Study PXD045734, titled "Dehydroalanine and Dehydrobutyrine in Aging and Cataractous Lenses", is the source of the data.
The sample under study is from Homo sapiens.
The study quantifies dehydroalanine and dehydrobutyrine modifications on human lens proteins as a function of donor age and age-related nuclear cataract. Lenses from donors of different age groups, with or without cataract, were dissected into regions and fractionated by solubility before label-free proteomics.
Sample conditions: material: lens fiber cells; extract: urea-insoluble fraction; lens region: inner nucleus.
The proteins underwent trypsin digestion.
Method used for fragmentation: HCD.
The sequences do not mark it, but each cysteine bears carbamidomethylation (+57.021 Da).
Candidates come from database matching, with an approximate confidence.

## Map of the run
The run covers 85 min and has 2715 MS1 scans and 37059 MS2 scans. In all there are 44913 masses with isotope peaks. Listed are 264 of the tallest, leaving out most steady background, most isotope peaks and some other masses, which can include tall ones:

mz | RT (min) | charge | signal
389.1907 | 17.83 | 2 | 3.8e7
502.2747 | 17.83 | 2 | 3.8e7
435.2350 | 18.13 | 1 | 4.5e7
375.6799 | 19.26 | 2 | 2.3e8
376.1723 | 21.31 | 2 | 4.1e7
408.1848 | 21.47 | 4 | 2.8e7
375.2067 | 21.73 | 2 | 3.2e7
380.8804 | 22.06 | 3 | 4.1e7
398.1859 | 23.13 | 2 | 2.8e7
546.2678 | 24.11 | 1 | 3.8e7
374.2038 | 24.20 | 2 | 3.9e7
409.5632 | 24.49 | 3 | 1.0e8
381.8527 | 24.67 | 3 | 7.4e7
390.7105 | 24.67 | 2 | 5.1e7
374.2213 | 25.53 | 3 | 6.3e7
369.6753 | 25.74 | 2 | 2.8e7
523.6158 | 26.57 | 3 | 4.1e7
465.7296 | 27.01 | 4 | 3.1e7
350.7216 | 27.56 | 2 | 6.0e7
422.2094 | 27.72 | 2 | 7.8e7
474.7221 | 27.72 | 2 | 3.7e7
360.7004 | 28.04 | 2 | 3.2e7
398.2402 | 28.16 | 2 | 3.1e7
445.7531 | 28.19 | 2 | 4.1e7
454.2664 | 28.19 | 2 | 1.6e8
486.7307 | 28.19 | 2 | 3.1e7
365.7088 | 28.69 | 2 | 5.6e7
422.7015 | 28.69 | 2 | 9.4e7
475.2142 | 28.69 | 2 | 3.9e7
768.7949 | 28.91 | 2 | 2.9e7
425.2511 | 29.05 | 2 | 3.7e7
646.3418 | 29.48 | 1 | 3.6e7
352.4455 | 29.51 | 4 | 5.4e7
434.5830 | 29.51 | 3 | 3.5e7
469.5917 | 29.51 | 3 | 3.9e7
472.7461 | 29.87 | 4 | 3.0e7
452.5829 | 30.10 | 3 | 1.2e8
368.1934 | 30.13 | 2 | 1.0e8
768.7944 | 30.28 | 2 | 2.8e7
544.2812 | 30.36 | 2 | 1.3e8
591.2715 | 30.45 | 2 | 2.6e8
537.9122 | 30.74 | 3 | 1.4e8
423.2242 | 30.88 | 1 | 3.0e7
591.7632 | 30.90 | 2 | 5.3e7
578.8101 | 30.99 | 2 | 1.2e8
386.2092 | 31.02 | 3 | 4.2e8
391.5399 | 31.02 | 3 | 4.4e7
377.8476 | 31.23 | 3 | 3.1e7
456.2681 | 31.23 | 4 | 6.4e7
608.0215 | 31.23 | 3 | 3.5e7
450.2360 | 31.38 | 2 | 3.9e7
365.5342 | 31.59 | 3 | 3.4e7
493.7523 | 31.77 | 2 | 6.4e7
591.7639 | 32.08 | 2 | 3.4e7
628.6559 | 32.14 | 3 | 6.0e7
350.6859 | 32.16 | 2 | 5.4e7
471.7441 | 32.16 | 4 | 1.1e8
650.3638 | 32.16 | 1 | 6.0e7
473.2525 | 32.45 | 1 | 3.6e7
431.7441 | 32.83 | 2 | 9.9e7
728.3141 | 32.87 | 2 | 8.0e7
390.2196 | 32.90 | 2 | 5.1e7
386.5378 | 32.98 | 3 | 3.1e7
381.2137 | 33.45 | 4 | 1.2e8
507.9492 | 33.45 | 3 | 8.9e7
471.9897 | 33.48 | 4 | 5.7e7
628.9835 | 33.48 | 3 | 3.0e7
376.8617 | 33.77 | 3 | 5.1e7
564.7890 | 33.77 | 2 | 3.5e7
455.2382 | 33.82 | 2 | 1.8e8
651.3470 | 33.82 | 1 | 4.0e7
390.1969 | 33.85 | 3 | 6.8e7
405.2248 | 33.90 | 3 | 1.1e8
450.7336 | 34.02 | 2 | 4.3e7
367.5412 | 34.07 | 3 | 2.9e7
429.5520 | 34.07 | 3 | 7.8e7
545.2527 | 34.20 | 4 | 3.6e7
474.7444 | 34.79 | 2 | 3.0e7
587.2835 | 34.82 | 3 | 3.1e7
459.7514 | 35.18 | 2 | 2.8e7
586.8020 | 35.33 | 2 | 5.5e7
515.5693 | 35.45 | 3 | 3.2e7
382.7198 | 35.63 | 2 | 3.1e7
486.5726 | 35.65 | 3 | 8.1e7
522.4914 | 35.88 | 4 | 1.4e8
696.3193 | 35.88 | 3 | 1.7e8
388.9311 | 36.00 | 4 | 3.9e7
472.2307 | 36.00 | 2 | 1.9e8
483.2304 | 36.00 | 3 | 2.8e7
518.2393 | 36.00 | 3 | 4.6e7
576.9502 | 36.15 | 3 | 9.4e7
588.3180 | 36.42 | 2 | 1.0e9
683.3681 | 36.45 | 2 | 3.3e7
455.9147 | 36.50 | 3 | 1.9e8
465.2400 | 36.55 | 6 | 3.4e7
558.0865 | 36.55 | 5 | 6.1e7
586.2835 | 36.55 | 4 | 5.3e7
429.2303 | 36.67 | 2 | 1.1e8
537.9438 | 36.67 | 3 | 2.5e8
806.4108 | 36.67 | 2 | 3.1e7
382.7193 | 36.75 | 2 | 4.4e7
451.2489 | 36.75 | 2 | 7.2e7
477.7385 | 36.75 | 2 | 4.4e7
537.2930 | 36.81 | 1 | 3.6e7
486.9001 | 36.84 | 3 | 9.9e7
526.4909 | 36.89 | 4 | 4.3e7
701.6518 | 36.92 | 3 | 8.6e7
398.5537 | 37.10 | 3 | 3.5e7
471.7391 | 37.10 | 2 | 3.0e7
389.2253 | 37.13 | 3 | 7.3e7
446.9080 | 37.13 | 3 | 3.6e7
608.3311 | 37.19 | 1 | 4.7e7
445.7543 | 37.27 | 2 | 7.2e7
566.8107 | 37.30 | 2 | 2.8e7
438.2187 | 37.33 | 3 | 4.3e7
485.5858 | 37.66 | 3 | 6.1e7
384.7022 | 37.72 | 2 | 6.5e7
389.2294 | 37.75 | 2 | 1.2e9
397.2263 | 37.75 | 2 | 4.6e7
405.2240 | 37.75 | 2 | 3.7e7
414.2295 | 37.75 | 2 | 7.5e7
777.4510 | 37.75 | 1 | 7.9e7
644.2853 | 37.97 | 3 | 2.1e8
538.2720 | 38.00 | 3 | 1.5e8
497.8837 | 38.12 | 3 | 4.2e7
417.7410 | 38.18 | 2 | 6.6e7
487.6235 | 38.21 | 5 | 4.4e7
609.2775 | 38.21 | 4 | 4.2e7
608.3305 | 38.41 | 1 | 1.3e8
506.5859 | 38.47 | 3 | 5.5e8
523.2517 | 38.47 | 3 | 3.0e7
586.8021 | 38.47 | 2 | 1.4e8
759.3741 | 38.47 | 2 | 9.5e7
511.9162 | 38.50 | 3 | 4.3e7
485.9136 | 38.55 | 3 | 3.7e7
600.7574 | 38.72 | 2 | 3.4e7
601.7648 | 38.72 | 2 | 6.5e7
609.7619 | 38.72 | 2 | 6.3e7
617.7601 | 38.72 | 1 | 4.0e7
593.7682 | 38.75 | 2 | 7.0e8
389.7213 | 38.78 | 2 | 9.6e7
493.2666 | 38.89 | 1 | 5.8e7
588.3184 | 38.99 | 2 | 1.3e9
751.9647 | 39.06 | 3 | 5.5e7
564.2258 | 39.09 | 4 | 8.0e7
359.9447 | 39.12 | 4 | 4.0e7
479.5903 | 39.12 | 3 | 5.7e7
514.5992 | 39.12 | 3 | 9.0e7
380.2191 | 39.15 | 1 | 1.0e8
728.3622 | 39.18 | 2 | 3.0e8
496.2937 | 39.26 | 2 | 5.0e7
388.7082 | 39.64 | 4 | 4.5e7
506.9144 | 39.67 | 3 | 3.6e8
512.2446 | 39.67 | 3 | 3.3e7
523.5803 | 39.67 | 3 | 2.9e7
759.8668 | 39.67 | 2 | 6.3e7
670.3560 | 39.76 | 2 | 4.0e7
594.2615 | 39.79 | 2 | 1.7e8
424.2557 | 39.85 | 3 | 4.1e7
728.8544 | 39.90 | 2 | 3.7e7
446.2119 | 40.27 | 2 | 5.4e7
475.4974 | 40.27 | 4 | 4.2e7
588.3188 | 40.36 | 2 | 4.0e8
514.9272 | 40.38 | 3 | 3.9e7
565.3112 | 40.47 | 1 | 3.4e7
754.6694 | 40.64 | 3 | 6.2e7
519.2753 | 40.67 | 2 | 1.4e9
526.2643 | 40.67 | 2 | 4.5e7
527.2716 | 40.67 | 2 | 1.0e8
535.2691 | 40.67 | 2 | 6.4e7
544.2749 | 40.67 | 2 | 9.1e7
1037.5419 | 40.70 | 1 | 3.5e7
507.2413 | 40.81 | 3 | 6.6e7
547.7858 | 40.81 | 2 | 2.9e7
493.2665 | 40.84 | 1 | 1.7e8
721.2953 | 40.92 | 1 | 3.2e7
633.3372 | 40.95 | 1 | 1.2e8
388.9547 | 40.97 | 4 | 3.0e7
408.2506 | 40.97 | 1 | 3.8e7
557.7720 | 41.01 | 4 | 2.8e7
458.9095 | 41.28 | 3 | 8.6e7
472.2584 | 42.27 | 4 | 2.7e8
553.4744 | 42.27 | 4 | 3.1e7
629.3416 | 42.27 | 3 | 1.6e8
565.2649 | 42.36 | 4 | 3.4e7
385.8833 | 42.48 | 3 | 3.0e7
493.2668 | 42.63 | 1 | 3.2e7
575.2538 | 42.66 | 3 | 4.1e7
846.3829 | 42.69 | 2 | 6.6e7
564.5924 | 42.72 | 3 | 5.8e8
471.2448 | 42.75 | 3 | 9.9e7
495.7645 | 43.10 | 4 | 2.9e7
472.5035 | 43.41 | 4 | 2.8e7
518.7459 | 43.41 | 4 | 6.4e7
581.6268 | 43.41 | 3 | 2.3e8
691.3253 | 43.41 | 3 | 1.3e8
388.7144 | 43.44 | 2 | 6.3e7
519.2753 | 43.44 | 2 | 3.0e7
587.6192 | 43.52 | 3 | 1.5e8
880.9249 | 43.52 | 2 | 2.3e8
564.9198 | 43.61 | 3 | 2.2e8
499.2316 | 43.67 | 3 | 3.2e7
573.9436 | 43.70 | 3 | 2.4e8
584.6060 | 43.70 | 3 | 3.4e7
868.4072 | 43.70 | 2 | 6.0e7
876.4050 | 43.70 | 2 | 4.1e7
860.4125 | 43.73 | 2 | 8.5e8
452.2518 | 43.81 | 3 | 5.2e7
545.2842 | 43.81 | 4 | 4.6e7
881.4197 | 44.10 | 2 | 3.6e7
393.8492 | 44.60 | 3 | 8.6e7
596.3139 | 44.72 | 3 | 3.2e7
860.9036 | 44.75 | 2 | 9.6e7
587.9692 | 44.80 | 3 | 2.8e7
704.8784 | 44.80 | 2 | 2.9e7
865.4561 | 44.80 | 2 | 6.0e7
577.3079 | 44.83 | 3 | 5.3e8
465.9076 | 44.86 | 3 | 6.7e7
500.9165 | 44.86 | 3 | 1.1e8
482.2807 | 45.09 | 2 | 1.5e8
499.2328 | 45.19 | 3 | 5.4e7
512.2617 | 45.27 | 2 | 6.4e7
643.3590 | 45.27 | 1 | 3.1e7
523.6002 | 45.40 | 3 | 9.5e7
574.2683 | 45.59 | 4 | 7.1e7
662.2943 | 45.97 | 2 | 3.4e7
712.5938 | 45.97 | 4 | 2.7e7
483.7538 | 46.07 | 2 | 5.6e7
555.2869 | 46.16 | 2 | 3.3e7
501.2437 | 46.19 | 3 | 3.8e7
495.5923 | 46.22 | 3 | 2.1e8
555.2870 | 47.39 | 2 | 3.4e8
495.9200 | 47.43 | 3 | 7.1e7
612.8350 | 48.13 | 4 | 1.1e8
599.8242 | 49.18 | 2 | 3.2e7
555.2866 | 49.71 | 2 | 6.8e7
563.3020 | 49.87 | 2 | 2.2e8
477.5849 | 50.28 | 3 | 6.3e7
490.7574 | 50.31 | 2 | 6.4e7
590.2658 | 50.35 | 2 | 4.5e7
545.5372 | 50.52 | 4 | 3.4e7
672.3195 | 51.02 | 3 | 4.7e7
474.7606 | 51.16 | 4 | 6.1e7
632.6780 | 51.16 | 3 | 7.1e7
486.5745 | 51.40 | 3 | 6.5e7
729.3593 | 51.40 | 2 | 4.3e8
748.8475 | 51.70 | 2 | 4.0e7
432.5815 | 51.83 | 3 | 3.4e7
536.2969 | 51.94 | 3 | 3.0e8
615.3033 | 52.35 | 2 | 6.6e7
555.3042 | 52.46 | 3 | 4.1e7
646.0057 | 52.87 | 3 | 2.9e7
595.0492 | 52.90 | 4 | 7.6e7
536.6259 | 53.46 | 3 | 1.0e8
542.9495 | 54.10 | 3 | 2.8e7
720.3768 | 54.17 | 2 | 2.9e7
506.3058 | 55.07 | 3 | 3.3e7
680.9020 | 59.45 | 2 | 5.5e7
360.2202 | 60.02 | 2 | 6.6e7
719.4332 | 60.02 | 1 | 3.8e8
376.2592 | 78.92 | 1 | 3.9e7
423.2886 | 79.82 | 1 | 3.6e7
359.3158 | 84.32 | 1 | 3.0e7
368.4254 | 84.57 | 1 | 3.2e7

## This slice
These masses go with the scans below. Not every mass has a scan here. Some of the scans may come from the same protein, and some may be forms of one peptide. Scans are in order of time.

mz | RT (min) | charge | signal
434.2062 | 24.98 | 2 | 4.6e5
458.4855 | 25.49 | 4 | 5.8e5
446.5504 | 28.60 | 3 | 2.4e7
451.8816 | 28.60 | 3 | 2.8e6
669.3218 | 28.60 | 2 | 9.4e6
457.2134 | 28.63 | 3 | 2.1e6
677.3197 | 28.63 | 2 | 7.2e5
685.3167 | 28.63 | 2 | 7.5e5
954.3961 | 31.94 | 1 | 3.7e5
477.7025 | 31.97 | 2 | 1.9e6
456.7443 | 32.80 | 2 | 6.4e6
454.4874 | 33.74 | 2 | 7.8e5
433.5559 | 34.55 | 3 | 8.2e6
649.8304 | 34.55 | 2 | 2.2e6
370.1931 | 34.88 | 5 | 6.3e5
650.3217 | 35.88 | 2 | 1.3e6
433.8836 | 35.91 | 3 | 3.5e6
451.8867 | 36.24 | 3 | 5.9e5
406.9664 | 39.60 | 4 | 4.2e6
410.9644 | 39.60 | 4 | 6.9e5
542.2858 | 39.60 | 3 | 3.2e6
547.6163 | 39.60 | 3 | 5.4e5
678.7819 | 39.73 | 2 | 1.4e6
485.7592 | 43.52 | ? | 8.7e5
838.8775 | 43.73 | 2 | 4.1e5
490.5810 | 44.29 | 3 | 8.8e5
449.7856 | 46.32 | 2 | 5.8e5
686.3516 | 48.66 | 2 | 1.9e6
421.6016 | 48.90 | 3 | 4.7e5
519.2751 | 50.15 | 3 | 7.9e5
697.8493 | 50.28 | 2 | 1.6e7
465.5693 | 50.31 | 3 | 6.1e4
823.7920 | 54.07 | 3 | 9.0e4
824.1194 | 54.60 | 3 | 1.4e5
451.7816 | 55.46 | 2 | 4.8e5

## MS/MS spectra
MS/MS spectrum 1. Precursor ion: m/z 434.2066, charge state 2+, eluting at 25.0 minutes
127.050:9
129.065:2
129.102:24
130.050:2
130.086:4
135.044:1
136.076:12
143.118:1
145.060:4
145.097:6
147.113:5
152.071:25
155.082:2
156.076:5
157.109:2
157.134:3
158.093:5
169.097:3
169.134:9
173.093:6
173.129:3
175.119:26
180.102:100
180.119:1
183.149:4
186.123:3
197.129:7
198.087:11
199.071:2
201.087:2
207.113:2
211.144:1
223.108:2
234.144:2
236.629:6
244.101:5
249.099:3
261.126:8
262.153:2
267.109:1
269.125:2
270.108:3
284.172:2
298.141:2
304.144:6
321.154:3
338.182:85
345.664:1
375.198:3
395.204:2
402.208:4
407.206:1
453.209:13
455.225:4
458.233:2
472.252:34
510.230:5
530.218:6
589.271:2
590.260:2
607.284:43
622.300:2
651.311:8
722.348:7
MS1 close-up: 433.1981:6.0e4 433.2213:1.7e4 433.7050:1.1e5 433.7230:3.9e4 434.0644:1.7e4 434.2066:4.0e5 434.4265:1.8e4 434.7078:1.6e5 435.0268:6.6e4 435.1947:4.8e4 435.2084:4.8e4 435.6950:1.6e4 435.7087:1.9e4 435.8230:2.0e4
Fragment ions: y1 (175.119); y2 (338.182); y3 (453.209); y4 (510.230); y5 (607.284); y5^2+ (304.144); b2 (261.126); y1-H2O (157.109); y1-NH3 (158.093); y2-NH3 (321.154); y5-H2O (589.271); y5-NH3 (590.260); b2-CH4SO (197.129); precursor-CH4SO^2+ (402.208); internal PGD (270.108); imm Y (136.076)
Potential peptides:
1. LM(+15.99)PGDYR, 99%
Source protein: Gamma-crystallin D (CRYGD, P07320)

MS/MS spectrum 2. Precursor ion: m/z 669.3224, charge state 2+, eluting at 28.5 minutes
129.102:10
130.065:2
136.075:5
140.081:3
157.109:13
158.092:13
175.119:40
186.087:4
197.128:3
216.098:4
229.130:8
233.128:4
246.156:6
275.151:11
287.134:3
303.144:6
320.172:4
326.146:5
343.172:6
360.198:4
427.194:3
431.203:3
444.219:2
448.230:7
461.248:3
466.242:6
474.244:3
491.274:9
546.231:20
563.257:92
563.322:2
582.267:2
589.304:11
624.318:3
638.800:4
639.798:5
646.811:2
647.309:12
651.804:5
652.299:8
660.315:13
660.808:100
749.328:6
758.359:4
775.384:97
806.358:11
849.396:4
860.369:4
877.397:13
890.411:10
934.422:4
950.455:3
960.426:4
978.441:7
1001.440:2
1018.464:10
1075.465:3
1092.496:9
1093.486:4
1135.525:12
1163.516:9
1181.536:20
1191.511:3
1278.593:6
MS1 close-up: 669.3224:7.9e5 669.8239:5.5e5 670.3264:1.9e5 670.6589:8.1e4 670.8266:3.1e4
Fragment ions: y1 (175.119); y2 (246.156); y3 (360.198); y4 (461.248); y6 (589.304); y7 (775.384); y8 (890.411); y9 (1018.464); y10 (1181.536); b2 (320.172); b3 (448.230); b4 (563.257); b5 (749.328); b6 (806.358); b7 (877.397); b8 (978.441); b9 (1092.496); b10 (1163.516); b10^2+ (582.267); y1-H2O (157.109); y1-NH3 (158.092); y2-NH3 (229.130); y3-NH3 (343.172); y4-NH3 (444.219); y7-NH3 (758.359); y9-NH3 (1001.440); b2-NH3 (303.144); b3-NH3 (431.203); b4-NH3 (546.231); b7-NH3 (860.369); b8-H2O (960.426); b9-NH3 (1075.465); a7 (849.396); a10 (1135.525); precursor-H2O^2+ (660.315); precursor-NH3^2+ (660.808); internal NA (186.087); internal TN (216.098); internal ATN (287.134); imm Y (136.075)
Potential peptides:
1. RYQDWGATNAR, 99%
Source protein: Gamma-crystallin D (CRYGD, P07320)

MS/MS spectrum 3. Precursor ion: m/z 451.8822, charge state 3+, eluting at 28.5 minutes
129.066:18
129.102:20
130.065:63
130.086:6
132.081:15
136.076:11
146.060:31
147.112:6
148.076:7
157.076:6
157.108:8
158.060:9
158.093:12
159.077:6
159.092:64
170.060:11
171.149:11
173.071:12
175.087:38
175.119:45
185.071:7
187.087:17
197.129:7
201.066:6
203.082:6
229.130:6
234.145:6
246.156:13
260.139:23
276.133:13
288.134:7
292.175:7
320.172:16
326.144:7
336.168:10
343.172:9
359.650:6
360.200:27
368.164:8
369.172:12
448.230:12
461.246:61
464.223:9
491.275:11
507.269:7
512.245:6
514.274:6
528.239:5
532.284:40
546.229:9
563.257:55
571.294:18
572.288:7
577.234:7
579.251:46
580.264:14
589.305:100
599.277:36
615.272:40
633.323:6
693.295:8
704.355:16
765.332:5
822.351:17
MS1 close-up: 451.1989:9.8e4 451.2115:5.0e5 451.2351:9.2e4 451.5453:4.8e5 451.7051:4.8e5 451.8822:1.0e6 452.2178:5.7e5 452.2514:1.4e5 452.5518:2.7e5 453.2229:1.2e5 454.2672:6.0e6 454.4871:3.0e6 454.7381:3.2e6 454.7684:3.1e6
Relative to scan 2, this peptide measures about 15.99 Da heavier. The peaks in common include scan 2's b2, b3, b4, y1, y2, y3, y4 and y6. Shifted by that mass: that scan's b5 to 765.332, b6 to 822.351.
Fragment ions: y1 (175.119); y2 (246.156); y3 (360.200); y4 (461.246); y5 (532.284); y6 (589.305); b2 (320.172); b3 (448.230); b4 (563.257); b5 (765.332); b6 (822.351); y1-H2O (157.108); y1-NH3 (158.093); y2-NH3 (229.130); y3-NH3 (343.172); y5-H2O (514.274); y6-H2O (571.294); b4-NH3 (546.229); a2 (292.175); internal GA (129.066); imm Y (136.076); imm W (159.092)
Potential peptides:
1. RYQDW(+15.99)GATNAR, 75%
Source protein: Gamma-crystallin D (CRYGD, P07320), if the peptide is right

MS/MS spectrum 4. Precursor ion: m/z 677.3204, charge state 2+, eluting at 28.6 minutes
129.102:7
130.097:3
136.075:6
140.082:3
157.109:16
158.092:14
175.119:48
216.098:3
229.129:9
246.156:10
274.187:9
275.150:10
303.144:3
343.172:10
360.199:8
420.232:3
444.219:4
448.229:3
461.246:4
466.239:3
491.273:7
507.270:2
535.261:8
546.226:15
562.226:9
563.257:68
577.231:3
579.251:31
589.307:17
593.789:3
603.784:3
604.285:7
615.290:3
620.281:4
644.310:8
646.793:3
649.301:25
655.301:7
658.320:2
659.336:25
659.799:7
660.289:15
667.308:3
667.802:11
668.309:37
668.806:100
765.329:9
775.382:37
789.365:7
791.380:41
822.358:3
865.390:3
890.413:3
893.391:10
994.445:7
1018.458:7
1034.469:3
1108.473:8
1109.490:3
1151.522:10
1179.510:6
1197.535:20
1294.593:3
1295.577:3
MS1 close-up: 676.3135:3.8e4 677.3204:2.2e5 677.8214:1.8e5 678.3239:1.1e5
Compared with scan 2, the neutral mass is about 16.00 Da heavier. Recurring here: scan 2's b3, b4, y1, y2, y3, y4 and y6. Shifted by that mass: scan 2's b5 to 765.329, b6 to 822.358, b7 to 893.391, b8 to 994.445, b9 to 1108.473.
Fragment ions: y1 (175.119); y2 (246.156); y3 (360.199); y4 (461.246); y6 (589.307); y7 (791.380); y9 (1034.469); y10 (1197.535); b3 (448.229); b4 (563.257); b5 (765.329); b6 (822.358); b7 (893.391); b8 (994.445); b9 (1108.473); b10 (1179.510); y1-H2O (157.109); y1-NH3 (158.092); y2-NH3 (229.129); y3-NH3 (343.172); y4-NH3 (444.219); b2-NH3 (303.144); b4-NH3 (546.226); a3 (420.232); a4 (535.261); a7 (865.390); a10 (1151.522); precursor-H2O^2+ (668.309); precursor-NH3^2+ (668.806); internal TN (216.098); imm Y (136.075)
Potential peptides:
1. RYQDW(+15.99)GATNAR, 70%
Source protein: Gamma-crystallin D (CRYGD, P07320), if the peptide is right

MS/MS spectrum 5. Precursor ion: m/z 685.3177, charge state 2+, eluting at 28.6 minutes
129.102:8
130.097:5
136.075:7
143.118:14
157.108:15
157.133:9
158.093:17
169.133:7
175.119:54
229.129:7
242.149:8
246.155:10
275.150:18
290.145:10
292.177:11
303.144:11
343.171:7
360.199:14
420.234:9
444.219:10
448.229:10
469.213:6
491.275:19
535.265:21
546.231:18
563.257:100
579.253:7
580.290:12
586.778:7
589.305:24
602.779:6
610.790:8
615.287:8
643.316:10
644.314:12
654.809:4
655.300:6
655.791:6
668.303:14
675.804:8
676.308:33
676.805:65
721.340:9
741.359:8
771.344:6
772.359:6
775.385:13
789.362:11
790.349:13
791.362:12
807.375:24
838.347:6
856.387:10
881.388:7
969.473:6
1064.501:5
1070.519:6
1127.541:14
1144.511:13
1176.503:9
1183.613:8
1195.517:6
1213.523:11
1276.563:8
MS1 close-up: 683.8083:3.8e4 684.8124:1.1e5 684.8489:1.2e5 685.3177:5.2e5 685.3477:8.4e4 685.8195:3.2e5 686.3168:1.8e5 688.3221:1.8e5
Compared with scan 2, this peptide measures about 31.99 Da heavier. Recurring here: that scan's b3, b4, y1, y2, y3 and y6. Moved by the same mass: that scan's b6 to 838.347, b10 to 1195.517, y7 to 807.375, y10 to 1213.523.
Fragment ions: y1 (175.119); y2 (246.155); y3 (360.199); y6 (589.305); y7 (807.375); y10 (1213.523); b3 (448.229); b4 (563.257); b6 (838.347); b10 (1195.517); y1-H2O (157.108); y1-NH3 (158.093); y2-NH3 (229.129); y3-NH3 (343.171); y4-NH3 (444.219); y7-H2O (789.362); y7-NH3 (790.349); b2-NH3 (303.144); b4-NH3 (546.231); a2 (292.177); a3 (420.234); a4 (535.265); precursor-H2O^2+ (676.308); precursor-NH3^2+ (676.805); imm Y (136.075)
Potential peptides:
1. RYQDW(+31.99)GATNAR, 90%
Source protein: Gamma-crystallin D (CRYGD, P07320)

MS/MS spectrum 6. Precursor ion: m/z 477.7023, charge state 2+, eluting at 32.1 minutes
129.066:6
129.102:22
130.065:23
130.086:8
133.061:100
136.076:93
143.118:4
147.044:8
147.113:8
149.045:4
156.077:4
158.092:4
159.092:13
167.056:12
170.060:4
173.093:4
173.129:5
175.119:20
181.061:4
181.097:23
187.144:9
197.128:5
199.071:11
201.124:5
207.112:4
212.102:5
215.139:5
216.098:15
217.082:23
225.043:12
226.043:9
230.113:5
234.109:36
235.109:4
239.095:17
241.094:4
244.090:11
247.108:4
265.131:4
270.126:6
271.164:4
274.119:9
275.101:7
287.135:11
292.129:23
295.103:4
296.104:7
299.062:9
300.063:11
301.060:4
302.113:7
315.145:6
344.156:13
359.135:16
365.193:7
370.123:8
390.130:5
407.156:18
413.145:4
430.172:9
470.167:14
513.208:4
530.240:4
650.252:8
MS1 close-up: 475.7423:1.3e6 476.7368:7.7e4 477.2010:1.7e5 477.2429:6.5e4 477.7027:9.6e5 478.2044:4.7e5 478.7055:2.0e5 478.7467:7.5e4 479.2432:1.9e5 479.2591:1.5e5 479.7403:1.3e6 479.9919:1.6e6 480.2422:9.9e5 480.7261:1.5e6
Fragment ions: y1 (133.061); y2 (234.109); b2 (292.129); b3 (407.156); b5 (650.252); y2-H2O (216.098); y2-NH3 (217.082); y3-H2O (287.135); y4-H2O (344.156); y5-H2O (530.240); b2-H2O (274.119); b2-NH3 (275.101); b3-NH3 (390.130); internal GA (129.066); internal AT (173.093); internal GAT-H2O (212.102); internal GAT (230.113); internal DW (302.113); internal WGA (315.145); internal DWG (359.135); internal QDW (430.172); imm Y (136.076); imm W (159.092)
Potential peptides:
1. YQDWGATN, 98%
Source protein: Gamma-crystallin D (CRYGD, P07320)

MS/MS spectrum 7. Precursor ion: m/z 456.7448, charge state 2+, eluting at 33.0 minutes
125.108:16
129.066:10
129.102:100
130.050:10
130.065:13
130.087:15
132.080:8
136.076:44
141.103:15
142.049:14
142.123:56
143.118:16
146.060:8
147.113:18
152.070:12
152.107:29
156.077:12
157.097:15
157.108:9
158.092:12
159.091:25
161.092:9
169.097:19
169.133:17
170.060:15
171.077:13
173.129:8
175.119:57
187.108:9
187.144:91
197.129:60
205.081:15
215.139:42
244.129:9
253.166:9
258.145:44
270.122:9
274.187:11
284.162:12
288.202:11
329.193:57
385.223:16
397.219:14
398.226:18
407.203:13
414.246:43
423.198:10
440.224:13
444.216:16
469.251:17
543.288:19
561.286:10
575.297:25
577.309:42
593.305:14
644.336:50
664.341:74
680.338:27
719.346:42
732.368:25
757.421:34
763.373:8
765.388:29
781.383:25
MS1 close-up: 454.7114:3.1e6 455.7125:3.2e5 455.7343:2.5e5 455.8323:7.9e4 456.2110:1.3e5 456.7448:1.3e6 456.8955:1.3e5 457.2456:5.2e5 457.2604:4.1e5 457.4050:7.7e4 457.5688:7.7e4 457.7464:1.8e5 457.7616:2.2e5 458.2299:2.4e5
Fragment ions: -
Potential peptides: unknown

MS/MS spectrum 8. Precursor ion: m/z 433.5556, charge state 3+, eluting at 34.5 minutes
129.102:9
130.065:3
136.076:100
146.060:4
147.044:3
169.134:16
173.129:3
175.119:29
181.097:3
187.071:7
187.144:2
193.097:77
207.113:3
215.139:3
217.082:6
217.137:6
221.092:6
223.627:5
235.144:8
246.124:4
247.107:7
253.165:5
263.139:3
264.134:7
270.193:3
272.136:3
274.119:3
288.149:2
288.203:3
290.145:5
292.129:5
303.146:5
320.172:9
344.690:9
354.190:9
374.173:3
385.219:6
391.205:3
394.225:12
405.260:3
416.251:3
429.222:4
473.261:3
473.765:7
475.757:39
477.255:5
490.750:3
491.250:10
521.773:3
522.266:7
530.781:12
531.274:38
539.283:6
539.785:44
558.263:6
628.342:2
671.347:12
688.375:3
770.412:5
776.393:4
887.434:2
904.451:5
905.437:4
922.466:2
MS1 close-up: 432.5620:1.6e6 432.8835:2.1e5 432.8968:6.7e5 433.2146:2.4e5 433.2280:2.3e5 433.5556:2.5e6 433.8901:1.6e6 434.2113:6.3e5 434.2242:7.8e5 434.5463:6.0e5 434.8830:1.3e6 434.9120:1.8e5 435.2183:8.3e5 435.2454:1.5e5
Fragment ions: y1 (175.119); y2 (290.145); y3^2+ (223.627); y4^2+ (288.149); y5 (688.375); y5^2+ (344.690); y6^2+ (394.225); y7^2+ (475.757); y8^2+ (539.785); b2 (221.092); y2-H2O (272.136); y3-NH3 (429.222); y4-NH3 (558.263); y5-NH3 (671.347); y6-NH3 (770.412); y6-H2O^2+ (385.219); y8-H2O^2+ (530.781); y8-NH3^2+ (531.274); a2 (193.097); internal YV-CO (235.144); internal YV (263.139); internal YQ-CO (264.134); internal YQ (292.129); imm Y (136.076)
Potential peptides:
1. GYQYVLERDR, 99%
Source protein: Beta-crystallin A2 (CRYBA2, P53672)

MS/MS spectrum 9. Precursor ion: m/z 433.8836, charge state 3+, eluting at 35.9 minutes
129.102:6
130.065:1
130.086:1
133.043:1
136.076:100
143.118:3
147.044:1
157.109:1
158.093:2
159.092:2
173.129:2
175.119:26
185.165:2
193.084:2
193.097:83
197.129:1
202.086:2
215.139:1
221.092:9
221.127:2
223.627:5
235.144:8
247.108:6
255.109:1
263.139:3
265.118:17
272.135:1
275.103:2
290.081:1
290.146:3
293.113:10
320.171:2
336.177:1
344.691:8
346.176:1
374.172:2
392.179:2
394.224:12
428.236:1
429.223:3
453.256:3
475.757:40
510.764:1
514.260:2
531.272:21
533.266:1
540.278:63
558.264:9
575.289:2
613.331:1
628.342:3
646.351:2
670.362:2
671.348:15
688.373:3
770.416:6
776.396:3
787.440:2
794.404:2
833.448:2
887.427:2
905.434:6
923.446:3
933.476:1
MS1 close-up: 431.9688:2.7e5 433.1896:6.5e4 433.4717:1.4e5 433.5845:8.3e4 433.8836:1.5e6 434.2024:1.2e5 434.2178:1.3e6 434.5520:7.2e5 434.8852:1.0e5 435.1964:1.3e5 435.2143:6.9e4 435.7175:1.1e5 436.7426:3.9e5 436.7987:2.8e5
Relative to scan 8, the neutral mass is about 0.98 Da heavier. Shared peaks include that scan's b2, y1, y2, y3^2+, y5, y5^2+, y6^2+ and y7^2+. Shifted by that mass, divided by the ion's charge: that scan's y8^2+ to 540.278.
Fragment ions: y1 (175.119); y2 (290.146); y3^2+ (223.627); y4 (575.289); y5 (688.373); y5^2+ (344.691); y6 (787.440); y6^2+ (394.224); y7^2+ (475.757); y8^2+ (540.278); b2 (221.092); y1-H2O (157.109); y1-NH3 (158.093); y2-H2O (272.135); y3-H2O (428.236); y3-NH3 (429.223); y4-NH3 (558.264); y5-H2O (670.362); y5-NH3 (671.348); y5-NH3^2+ (336.177); y6-NH3 (770.416); y7-NH3 (933.476); y8-H2O^2+ (531.272); a2 (193.097); internal YV-CO (235.144); internal YV (263.139); internal YQ(+0.98)-CO (265.118); internal YQ(+0.98) (293.113); internal Q(+0.98)YV (392.179); internal LERD (514.260); imm Y (136.076)
Potential peptides:
1. GYQ(+0.98)YVLERDR, 99%
Source protein: Beta-crystallin A2 (CRYBA2, P53672)

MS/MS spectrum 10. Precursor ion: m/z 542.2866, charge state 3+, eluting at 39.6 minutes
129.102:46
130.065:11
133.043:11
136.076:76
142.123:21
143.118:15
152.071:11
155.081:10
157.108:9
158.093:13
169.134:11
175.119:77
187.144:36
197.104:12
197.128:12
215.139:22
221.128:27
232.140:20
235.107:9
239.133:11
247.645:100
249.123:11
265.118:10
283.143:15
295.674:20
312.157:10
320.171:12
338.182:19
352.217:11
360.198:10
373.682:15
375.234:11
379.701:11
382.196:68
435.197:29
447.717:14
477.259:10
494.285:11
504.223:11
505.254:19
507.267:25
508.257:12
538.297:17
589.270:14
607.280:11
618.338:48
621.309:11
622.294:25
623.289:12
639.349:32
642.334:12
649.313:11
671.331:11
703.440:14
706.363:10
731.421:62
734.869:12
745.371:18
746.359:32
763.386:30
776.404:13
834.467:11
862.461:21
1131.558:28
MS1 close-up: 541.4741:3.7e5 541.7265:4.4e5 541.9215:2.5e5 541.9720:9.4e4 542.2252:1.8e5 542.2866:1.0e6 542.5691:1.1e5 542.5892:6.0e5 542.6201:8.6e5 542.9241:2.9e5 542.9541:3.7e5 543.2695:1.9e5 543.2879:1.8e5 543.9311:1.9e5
Fragment ions: y1 (175.119); y3 (494.285); y3^2+ (247.645); y6 (763.386); y6^2+ (382.196); y7^2+ (447.717); y10^2+ (642.334); y11^2+ (706.363); b4 (505.254); b5 (618.338); b6 (731.421); b7 (862.461); b10 (1131.558); y1-H2O (157.108); y1-NH3 (158.093); y3-NH3 (477.259); y3-NH3^2+ (239.133); y6-H2O (745.371); y6-NH3 (746.359); y6-NH3^2+ (373.682); b2-NH3 (197.104); a7 (834.467); internal PG (155.081); internal YR (320.171); internal DYR (435.197); internal PGDYR (589.270); imm Y (136.076)
Potential peptides:
1. GRQYLLMPGDYRR, 99%
Source protein: Gamma-crystallin D (CRYGD, P07320)

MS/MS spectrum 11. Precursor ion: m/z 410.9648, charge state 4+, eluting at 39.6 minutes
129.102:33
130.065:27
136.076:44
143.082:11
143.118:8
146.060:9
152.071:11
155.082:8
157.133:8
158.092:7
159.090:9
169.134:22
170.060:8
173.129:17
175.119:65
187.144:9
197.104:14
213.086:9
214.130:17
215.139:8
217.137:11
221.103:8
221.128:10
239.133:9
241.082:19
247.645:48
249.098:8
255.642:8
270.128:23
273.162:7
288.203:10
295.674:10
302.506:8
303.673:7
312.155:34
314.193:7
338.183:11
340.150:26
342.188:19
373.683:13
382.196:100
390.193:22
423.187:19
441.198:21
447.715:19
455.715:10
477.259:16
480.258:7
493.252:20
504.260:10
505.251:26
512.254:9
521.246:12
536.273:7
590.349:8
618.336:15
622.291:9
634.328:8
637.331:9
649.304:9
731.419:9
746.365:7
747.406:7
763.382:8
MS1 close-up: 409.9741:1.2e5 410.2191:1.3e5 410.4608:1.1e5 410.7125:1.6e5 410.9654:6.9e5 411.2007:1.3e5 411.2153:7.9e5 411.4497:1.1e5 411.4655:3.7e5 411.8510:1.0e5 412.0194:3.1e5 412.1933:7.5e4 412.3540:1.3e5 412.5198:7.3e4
Compared with scan 10, the neutral mass is about 15.99 Da heavier. Shared peaks include that scan's b4, b5, b6, y1, y3^2+, y6 and y6^2+. Shifted by that mass, divided by the ion's charge: scan 10's y7^2+ to 455.715.
Fragment ions: y1 (175.119); y3^2+ (247.645); y6 (763.382); y6^2+ (382.196); y7^2+ (455.715); y8^2+ (512.254); b2 (214.130); b3 (342.188); b4 (505.251); b5 (618.336); b6 (731.419); y1-NH3 (158.092); y3-NH3 (477.259); y3-NH3^2+ (239.133); y5-NH3 (649.304); y6-NH3^2+ (373.683); y8-CH4SO^2+ (480.258); b2-NH3 (197.104); a3 (314.193); internal PG (155.082); imm Y (136.076)
Potential peptides:
1. GRQYLLM(+15.99)PGDYRR, 99%
Source protein: Gamma-crystallin D (CRYGD, P07320)

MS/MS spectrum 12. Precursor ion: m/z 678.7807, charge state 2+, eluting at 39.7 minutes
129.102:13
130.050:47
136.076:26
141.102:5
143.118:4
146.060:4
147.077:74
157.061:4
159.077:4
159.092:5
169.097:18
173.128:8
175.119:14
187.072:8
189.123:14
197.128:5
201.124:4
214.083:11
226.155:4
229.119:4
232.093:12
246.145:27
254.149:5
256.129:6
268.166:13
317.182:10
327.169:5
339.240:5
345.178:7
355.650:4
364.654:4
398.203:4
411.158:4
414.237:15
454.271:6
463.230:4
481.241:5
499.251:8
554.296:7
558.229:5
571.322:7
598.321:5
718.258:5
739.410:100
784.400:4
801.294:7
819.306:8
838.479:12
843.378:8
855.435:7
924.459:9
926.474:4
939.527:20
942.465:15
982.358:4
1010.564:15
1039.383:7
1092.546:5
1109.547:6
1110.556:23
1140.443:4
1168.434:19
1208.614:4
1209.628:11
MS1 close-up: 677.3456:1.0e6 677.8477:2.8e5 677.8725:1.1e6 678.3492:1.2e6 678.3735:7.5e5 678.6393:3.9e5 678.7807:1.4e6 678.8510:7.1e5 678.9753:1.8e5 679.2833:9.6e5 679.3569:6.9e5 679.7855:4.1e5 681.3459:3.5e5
Fragment ions: y2 (189.123); b4 (411.158); b5 (558.229); b6 (718.258); b7 (819.306); b8 (982.358); b9 (1039.383); b10 (1168.434); b7-H2O (801.294); a10 (1140.443); imm Y (136.076)
Potential peptides:
1. HSGEFCTYGELG, 90%
Source protein: Beta-crystallin A2 (CRYBA2, P53672)

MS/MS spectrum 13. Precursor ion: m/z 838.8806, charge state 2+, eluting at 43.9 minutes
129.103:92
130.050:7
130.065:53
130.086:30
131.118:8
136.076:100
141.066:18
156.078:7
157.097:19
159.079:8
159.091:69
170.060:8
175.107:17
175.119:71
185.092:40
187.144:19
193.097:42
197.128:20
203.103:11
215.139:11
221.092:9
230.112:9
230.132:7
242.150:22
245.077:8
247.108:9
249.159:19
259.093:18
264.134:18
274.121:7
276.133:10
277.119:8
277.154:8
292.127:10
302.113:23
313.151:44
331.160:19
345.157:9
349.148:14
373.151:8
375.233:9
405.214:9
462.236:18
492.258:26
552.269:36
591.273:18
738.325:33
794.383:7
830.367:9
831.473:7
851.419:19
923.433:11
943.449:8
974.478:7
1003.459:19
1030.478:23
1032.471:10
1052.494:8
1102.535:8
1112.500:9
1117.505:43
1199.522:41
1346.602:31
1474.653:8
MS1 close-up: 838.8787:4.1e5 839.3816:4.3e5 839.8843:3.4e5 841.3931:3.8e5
Fragment ions: y4 (552.269); y6 (738.325); y7 (851.419); y9 (1112.500); y10 (1199.522); y11 (1346.602); y12 (1474.653); b2 (203.103); b3 (331.160); y1-H2O (130.050); y2-H2O (259.093); b2-H2O (185.092); b3-H2O (313.151); a2 (175.107); precursor-NH3^2+ (830.367); internal EKF (405.214); internal GEKF (462.236)
Potential peptides:
1. TTQFSCTLGEKFEE, 99%
Source protein: Fatty acid-binding protein 5 (FABP5, Q01469)

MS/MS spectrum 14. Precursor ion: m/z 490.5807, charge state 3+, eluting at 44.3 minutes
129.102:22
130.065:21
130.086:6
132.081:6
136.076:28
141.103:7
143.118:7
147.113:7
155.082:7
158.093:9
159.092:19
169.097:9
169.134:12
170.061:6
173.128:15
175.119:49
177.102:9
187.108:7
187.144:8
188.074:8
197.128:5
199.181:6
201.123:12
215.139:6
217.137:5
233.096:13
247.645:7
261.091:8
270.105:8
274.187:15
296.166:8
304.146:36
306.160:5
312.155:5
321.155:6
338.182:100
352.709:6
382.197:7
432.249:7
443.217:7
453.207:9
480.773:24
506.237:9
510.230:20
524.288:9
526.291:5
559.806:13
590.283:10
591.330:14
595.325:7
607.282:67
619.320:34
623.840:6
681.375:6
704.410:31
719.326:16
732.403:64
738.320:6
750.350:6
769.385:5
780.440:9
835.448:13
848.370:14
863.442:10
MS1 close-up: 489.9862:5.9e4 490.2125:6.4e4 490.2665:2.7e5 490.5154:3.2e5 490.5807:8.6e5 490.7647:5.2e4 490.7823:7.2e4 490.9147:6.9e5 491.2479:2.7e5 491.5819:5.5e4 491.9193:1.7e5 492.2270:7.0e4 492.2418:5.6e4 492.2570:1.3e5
Relative to scan 1, this peptide measures about 602.32 Da heavier. Shared peaks include that scan's y1, y2, y3, y4, y5 and y5^2+. Shifted by that mass: that scan's b2 to 863.442 (b7 here).
Fragment ions: y1 (175.119); y2 (338.182); y3 (453.207); y4 (510.230); y5 (607.282); y5^2+ (304.146); y6 (738.320); b4 (506.237); b5 (619.320); b6 (732.403); b7 (863.442); y1-NH3 (158.093); y2-NH3 (321.155); a6 (704.410); a7 (835.448); internal PG (155.082); imm Y (136.076)
Potential peptides:
1. GRQ(+0.98)YLLMPGDYR, 95%
Source protein: Gamma-crystallin D (CRYGD, P07320)

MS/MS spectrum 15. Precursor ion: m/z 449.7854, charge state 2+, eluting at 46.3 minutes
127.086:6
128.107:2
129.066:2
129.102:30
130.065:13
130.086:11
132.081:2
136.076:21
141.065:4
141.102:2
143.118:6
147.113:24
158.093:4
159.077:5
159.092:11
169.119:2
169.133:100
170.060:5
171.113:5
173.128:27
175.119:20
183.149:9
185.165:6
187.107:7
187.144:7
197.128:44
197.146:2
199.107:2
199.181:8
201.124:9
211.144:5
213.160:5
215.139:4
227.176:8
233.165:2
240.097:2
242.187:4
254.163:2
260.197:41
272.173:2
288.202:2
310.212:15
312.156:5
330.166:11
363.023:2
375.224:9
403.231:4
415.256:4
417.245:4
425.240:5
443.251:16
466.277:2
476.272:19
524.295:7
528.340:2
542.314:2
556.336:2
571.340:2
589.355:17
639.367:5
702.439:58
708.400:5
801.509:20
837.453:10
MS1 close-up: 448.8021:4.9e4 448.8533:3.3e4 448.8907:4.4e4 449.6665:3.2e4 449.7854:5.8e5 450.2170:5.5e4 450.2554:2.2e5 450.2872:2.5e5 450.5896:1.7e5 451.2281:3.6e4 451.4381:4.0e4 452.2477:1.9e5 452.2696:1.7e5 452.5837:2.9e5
Fragment ions: y1 (147.113); y2 (260.197); y3 (375.224); y4 (476.272); y5 (589.355); y6 (702.439); y7 (801.509); b2 (197.128); b3 (310.212); b6 (639.367); y1-H2O (129.102); y1-NH3 (130.086); y2-H2O (242.187); y5-H2O (571.340); a2 (169.133); internal VL-CO (185.165); internal LT-CO (187.144); internal LL-CO (199.181); internal VL (213.160); internal LT (215.139); internal LL (227.176); internal LTD-H2O (312.156); internal LTD (330.166); internal LLTD (443.251)
Potential peptides:
1. PVLLTDLK, 99%
Source protein: Aldehyde dehydrogenase 1A1 (ALDH1A1, P00352)

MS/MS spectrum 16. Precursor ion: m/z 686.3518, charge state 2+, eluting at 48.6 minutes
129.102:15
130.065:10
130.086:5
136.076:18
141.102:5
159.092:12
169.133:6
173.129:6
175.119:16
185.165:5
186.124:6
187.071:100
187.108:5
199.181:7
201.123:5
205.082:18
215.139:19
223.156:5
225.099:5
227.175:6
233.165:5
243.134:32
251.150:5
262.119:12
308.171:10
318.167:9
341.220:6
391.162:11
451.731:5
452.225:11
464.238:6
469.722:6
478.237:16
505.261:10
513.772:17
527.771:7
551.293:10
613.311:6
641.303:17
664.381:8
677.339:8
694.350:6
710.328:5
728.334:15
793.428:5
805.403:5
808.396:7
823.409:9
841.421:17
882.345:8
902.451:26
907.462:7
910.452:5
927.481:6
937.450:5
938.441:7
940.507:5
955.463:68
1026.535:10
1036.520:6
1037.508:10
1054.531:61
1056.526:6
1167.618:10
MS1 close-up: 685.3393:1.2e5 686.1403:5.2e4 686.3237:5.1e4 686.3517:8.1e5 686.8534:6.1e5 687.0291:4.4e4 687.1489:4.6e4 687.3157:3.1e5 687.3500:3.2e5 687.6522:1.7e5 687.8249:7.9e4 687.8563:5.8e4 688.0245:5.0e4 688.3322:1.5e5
Fragment ions: y2 (205.082); y3 (318.167); b2 (262.119); b3 (391.162); b5 (641.303); b6 (728.334); b7 (841.421); b8 (955.463); b8^2+ (478.237); b9 (1054.531); b9^2+ (527.771); b10 (1167.618); y2-H2O (187.071); b6-H2O (710.328); b7-H2O (823.409); b8-H2O (937.450); b8-NH3 (938.441); b8-NH3^2+ (469.722); b9-H2O (1036.520); b9-NH3 (1037.508); a5 (613.311); a9 (1026.535); precursor-H2O^2+ (677.339); internal SL-CO (173.129); internal SL (201.123); internal EI-CO (215.139); internal IH-CO (223.156); internal HS (225.099); internal EI (243.134); internal IH (251.150); internal HSLN (452.225)
Potential peptides:
1. FNEIHSLNVLEG, 99%
Source protein: Gamma-crystallin D (CRYGD, P07320)

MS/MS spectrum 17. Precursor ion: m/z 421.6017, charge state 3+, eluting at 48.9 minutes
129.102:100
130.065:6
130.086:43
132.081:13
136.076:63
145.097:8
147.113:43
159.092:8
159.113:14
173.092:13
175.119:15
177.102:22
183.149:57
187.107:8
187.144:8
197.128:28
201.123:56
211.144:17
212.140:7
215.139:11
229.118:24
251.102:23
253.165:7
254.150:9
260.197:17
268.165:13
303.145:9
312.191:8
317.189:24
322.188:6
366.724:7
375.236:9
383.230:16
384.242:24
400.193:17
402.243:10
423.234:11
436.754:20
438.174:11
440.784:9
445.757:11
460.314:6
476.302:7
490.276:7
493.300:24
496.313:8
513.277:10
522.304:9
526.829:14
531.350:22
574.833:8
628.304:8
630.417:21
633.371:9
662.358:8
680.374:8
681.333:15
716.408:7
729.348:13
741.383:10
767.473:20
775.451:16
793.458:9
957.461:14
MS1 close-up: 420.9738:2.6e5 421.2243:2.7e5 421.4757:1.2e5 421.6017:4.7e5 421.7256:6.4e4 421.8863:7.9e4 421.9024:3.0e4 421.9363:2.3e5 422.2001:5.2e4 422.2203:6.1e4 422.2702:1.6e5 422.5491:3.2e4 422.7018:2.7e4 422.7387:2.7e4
Fragment ions: y1 (147.113); y2 (260.197); y3^2+ (187.144); y4 (460.314); y5 (531.350); y6 (630.417); y7 (767.473); y7^2+ (384.242); y8^2+ (440.784); y9^2+ (476.302); y10^2+ (526.829); b2 (211.144); b3 (312.191); b4 (383.230); b5 (496.313); b6 (633.371); b6^2+ (317.189); b7^2+ (366.724); b8^2+ (402.243); b9^2+ (445.757); y1-H2O (129.102); y1-NH3 (130.086); y7-H2O^2+ (375.236); b9-H2O^2+ (436.754); b10-H2O^2+ (493.300); a2 (183.149); internal TA-CO (145.097); internal TA (173.092); internal LT-H2O (197.128); internal SL (201.123); internal LT (215.139); internal ALH (322.188); internal TALH (423.234)
Potential peptides:
1. PLTALHVASLIK, 99%
Source protein: Aldehyde dehydrogenase 1A1 (ALDH1A1, P00352)

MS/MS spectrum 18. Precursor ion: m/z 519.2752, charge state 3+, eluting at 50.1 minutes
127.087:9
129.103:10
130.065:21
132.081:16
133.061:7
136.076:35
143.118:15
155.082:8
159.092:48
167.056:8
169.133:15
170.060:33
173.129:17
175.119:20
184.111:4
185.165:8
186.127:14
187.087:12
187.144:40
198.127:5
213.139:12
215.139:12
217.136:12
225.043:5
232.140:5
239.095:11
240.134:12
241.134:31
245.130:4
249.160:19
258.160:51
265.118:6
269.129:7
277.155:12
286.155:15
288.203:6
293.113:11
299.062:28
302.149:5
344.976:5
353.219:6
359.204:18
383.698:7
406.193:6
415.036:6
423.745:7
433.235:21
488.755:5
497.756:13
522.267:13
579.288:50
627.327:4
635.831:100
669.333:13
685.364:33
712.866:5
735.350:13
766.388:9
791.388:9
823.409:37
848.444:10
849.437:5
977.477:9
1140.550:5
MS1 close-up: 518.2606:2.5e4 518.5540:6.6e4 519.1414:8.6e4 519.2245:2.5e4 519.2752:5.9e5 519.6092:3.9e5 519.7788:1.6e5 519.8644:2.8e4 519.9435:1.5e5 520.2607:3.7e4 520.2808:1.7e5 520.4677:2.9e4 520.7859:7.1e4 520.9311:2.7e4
Fragment ions: y1 (175.119); y2 (232.140); y7^2+ (433.235); y8^2+ (497.756); y9^2+ (579.288); y10^2+ (635.831); y11^2+ (685.364); b2 (286.155); y6-NH3 (735.350); y7-NH3 (848.444); y8-NH3 (977.477); y8-H2O^2+ (488.755); y9-NH3 (1140.550); a2 (258.160); internal LY-CO (249.160); internal YE-CO (265.118); internal LY (277.155); internal YE (293.113); imm Y (136.076); imm W (159.092)
Potential peptides:
1. WVLYELSNYRGR, 99%
Source protein: Gamma-crystallin D (CRYGD, P07320)

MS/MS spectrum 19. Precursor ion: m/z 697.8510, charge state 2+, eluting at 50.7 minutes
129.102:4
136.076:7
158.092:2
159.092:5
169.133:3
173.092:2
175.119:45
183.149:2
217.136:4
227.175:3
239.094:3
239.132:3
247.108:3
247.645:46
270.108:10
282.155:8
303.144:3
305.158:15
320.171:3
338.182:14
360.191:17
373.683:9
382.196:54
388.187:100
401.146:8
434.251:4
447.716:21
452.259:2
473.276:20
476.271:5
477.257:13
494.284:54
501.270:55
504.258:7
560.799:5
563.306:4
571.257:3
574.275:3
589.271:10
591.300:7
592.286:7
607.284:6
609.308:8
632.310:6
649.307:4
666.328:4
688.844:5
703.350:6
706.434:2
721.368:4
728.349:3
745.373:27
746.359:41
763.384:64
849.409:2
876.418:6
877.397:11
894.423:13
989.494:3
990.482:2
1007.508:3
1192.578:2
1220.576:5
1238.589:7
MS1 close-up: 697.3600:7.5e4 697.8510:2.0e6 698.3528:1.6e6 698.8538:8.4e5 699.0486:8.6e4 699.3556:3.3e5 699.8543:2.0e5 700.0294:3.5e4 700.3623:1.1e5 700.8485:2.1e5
Relative to scan 10, this peptide measures about 230.15 Da lighter. The peaks in common include scan 10's y1, y3, y6, y6^2+ and y7^2+. Shifted by that mass: that scan's b5 to 388.187 (b3 here), b6 to 501.270 (b4 here), b7 to 632.310 (b5 here).
Fragment ions: y1 (175.119); y3 (494.284); y4 (609.308); y5 (666.328); y6 (763.384); y6^2+ (382.196); y7 (894.423); y7^2+ (447.716); y8 (1007.508); y8^2+ (504.258); y9^2+ (560.799); b3 (388.187); b4 (501.270); b5 (632.310); b10 (1220.576); y1-NH3 (158.092); y3-H2O (476.271); y3-NH3 (477.257); y4-H2O (591.300); y4-NH3 (592.286); y5-NH3 (649.307); y6-H2O (745.373); y6-NH3 (746.359); y6-NH3^2+ (373.683); y7-H2O (876.418); y7-NH3 (877.397); y8-H2O (989.494); y8-NH3 (990.482); a2 (247.108); a3 (360.191); a4 (473.276); a10 (1192.578); precursor-H2O^2+ (688.844); internal LL (227.175); internal PGD (270.108); internal YR (320.171); internal MPGD (401.146); internal PGDYR (589.271); imm Y (136.076)
Potential peptides:
1. (-17.03)-QYLLMPGDYRR, 98%
Source protein: Gamma-crystallin D (CRYGD, P07320)

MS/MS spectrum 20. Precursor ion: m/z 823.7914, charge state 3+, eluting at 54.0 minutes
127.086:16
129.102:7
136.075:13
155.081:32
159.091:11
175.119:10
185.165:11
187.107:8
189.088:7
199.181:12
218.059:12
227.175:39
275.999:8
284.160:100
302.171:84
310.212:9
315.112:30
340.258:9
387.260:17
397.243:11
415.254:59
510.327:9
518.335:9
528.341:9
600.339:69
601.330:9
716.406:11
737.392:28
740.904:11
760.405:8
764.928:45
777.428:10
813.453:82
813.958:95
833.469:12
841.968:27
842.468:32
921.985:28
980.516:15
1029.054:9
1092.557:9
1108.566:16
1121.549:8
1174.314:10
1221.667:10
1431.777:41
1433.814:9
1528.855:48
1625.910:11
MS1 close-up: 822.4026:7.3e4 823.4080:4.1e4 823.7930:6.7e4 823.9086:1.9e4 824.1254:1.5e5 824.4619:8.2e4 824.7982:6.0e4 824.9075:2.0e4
Fragment ions: y5 (600.339); y6 (737.392); y9 (980.516); y10 (1108.566); y11 (1221.667); y13 (1431.777); y13^2+ (716.406); y14 (1528.855); y14^2+ (764.928); y15 (1625.910); y15^2+ (813.453); y16^2+ (841.968); y17^2+ (921.985); b2 (189.088); b3 (302.171); b4 (415.254); b5 (528.341); y1-H2O (129.102); b3-H2O (284.160); b4-H2O (397.243); b5-H2O (510.327); a4 (387.260); internal GP-CO (127.086); internal GP (155.081); internal LI-CO (199.181); internal CG (218.059); internal LI (227.175); internal CGP (315.112); internal LIL (340.258); internal PPPLI (518.335); y15^2+ isotope (813.958); y16^2+ isotope (842.468)
Potential peptides:
1. STLILVCGPPPLIQTAAHPNLEK, 99%
Source protein: NADH-cytochrome b5 reductase 2 (CYB5R2, Q6BCY4)

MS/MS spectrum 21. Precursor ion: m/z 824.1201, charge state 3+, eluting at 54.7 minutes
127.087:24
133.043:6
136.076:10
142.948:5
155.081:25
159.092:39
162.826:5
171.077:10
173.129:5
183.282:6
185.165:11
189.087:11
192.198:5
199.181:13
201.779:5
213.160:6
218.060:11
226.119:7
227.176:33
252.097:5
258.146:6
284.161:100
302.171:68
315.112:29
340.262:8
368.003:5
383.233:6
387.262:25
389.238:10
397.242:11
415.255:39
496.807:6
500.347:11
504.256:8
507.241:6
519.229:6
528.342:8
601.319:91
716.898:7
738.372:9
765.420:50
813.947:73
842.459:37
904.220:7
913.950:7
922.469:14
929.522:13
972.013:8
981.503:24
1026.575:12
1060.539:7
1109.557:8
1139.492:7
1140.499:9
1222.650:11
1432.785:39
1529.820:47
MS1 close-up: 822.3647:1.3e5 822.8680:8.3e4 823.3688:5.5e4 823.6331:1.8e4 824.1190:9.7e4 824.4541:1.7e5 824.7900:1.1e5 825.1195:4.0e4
Against scan 20, the neutral mass is about 0.99 Da heavier. Recurring here: scan 20's b2, b3, b4 and b5. Moved by the same mass: scan 20's y5 to 601.319, y6 to 738.372, y9 to 981.503, y10 to 1109.557, y11 to 1222.650.
Fragment ions: y3 (389.238); y5 (601.319); y6 (738.372); y9 (981.503); y10 (1109.557); y11 (1222.650); y13 (1432.785); y13^2+ (716.898); y14 (1529.820); y14^2+ (765.420); y15^2+ (813.947); y16^2+ (842.459); y17^2+ (922.469); y18^2+ (972.013); b2 (189.087); b3 (302.171); b4 (415.255); b5 (528.342); y2-H2O (258.146); y17-NH3^2+ (913.950); b2-H2O (171.077); b3-H2O (284.161); b4-H2O (397.242); a4 (387.262); a5 (500.347); internal GP-CO (127.087); internal GP (155.081); internal LV-CO (185.165); internal LI-CO (199.181); internal LV (213.160); internal CG (218.060); internal LI (227.176); internal CGP (315.112); internal LIL (340.262); imm C(cam) (133.043)
Potential peptides:
1. STLILVCGPPPLIQTAAHPN(+0.98)LEK, 95%
Source protein: NADH-cytochrome b5 reductase 2 (CYB5R2, Q6BCY4)

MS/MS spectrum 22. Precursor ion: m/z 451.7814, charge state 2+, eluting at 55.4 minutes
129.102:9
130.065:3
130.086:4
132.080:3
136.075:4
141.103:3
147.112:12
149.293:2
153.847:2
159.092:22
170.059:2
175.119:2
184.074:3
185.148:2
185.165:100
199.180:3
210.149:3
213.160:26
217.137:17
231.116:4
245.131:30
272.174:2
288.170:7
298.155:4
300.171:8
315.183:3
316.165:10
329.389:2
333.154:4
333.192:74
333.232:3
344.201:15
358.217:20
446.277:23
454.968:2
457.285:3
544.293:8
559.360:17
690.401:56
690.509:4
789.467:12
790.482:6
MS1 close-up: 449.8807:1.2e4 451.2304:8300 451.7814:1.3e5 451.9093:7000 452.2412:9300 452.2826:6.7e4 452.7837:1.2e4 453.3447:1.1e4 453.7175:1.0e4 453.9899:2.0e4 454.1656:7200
Fragment ions: y1 (147.112); y2 (333.192); y3 (446.277); y4 (559.360); y5 (690.401); y6 (789.467); b2 (213.160); b3 (344.201); b4 (457.285); y1-H2O (129.102); y1-NH3 (130.086); y2-H2O (315.183); y2-NH3 (316.165); a2 (185.165); internal ML-CO (217.137); internal VM (231.116); internal ML (245.131); internal IW-CO (272.174); internal IW (300.171); internal MLI (358.217); internal MLIW (544.293); imm W (159.092)
Potential peptides:
1. LVMLIWK, 99%
Source protein: Aldehyde dehydrogenase 1A1 (ALDH1A1, P00352)

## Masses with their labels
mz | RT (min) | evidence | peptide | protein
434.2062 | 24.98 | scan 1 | LM(+15.99)PGDYR | CRYGD
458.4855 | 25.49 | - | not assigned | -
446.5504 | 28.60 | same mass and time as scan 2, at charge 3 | RYQDWGATNAR | CRYGD
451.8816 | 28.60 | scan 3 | RYQDW(+15.99)GATNAR (uncertain) | CRYGD, if the peptide is right
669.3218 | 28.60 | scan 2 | RYQDWGATNAR | CRYGD
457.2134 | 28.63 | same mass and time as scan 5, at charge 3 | RYQDW(+31.99)GATNAR | CRYGD
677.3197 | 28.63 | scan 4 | RYQDW(+15.99)GATNAR (uncertain) | CRYGD, if the peptide is right
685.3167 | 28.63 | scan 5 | RYQDW(+31.99)GATNAR | CRYGD
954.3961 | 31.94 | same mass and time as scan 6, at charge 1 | YQDWGATN | CRYGD
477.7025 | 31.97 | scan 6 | YQDWGATN | CRYGD
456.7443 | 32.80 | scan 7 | not assigned | -
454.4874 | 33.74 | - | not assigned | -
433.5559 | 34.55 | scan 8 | GYQYVLERDR | CRYBA2
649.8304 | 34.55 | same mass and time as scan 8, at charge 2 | GYQYVLERDR | CRYBA2
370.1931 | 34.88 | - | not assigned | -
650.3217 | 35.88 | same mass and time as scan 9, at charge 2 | GYQ(+0.98)YVLERDR | CRYBA2
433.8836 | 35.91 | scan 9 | GYQ(+0.98)YVLERDR | CRYBA2
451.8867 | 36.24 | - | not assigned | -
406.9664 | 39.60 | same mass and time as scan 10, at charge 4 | GRQYLLMPGDYRR | CRYGD
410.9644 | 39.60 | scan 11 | GRQYLLM(+15.99)PGDYRR | CRYGD
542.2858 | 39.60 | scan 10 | GRQYLLMPGDYRR | CRYGD
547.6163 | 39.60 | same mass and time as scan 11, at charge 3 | GRQYLLM(+15.99)PGDYRR | CRYGD
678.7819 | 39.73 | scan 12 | HSGEFCTYGELG | CRYBA2
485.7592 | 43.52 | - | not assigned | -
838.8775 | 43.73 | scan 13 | TTQFSCTLGEKFEE | FABP5
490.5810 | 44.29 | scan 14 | GRQ(+0.98)YLLMPGDYR | CRYGD
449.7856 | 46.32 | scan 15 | PVLLTDLK | ALDH1A1
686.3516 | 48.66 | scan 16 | FNEIHSLNVLEG | CRYGD
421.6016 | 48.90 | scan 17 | PLTALHVASLIK | ALDH1A1
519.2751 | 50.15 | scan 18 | WVLYELSNYRGR | CRYGD
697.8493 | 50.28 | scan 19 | (-17.03)-QYLLMPGDYRR | CRYGD
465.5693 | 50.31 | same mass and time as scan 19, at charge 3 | (-17.03)-QYLLMPGDYRR | CRYGD
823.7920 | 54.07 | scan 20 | STLILVCGPPPLIQTAAHPNLEK | CYB5R2
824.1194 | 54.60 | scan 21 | STLILVCGPPPLIQTAAHPN(+0.98)LEK | CYB5R2
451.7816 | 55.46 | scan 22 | LVMLIWK | ALDH1A1

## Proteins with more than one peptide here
- Scans 1, 2, 5, 6, 10, 11, 14, 16, 18 and 19: 8 peptides of Gamma-crystallin D (CRYGD, P07320). These scans cover residues 118-129 and 131-163 of its 174 residues. Scans 3 and 4 may belong here too.
- Scans 8, 9 and 12: 2 peptides of Beta-crystallin A2 (CRYBA2, P53672). These scans cover residues 160-181 of its 197 residues.
- Scans 15, 17 and 22: 3 peptides of Aldehyde dehydrogenase 1A1 (ALDH1A1, P00352). These scans cover residues 10-17, 173-179 and 199-210 of its 501 residues.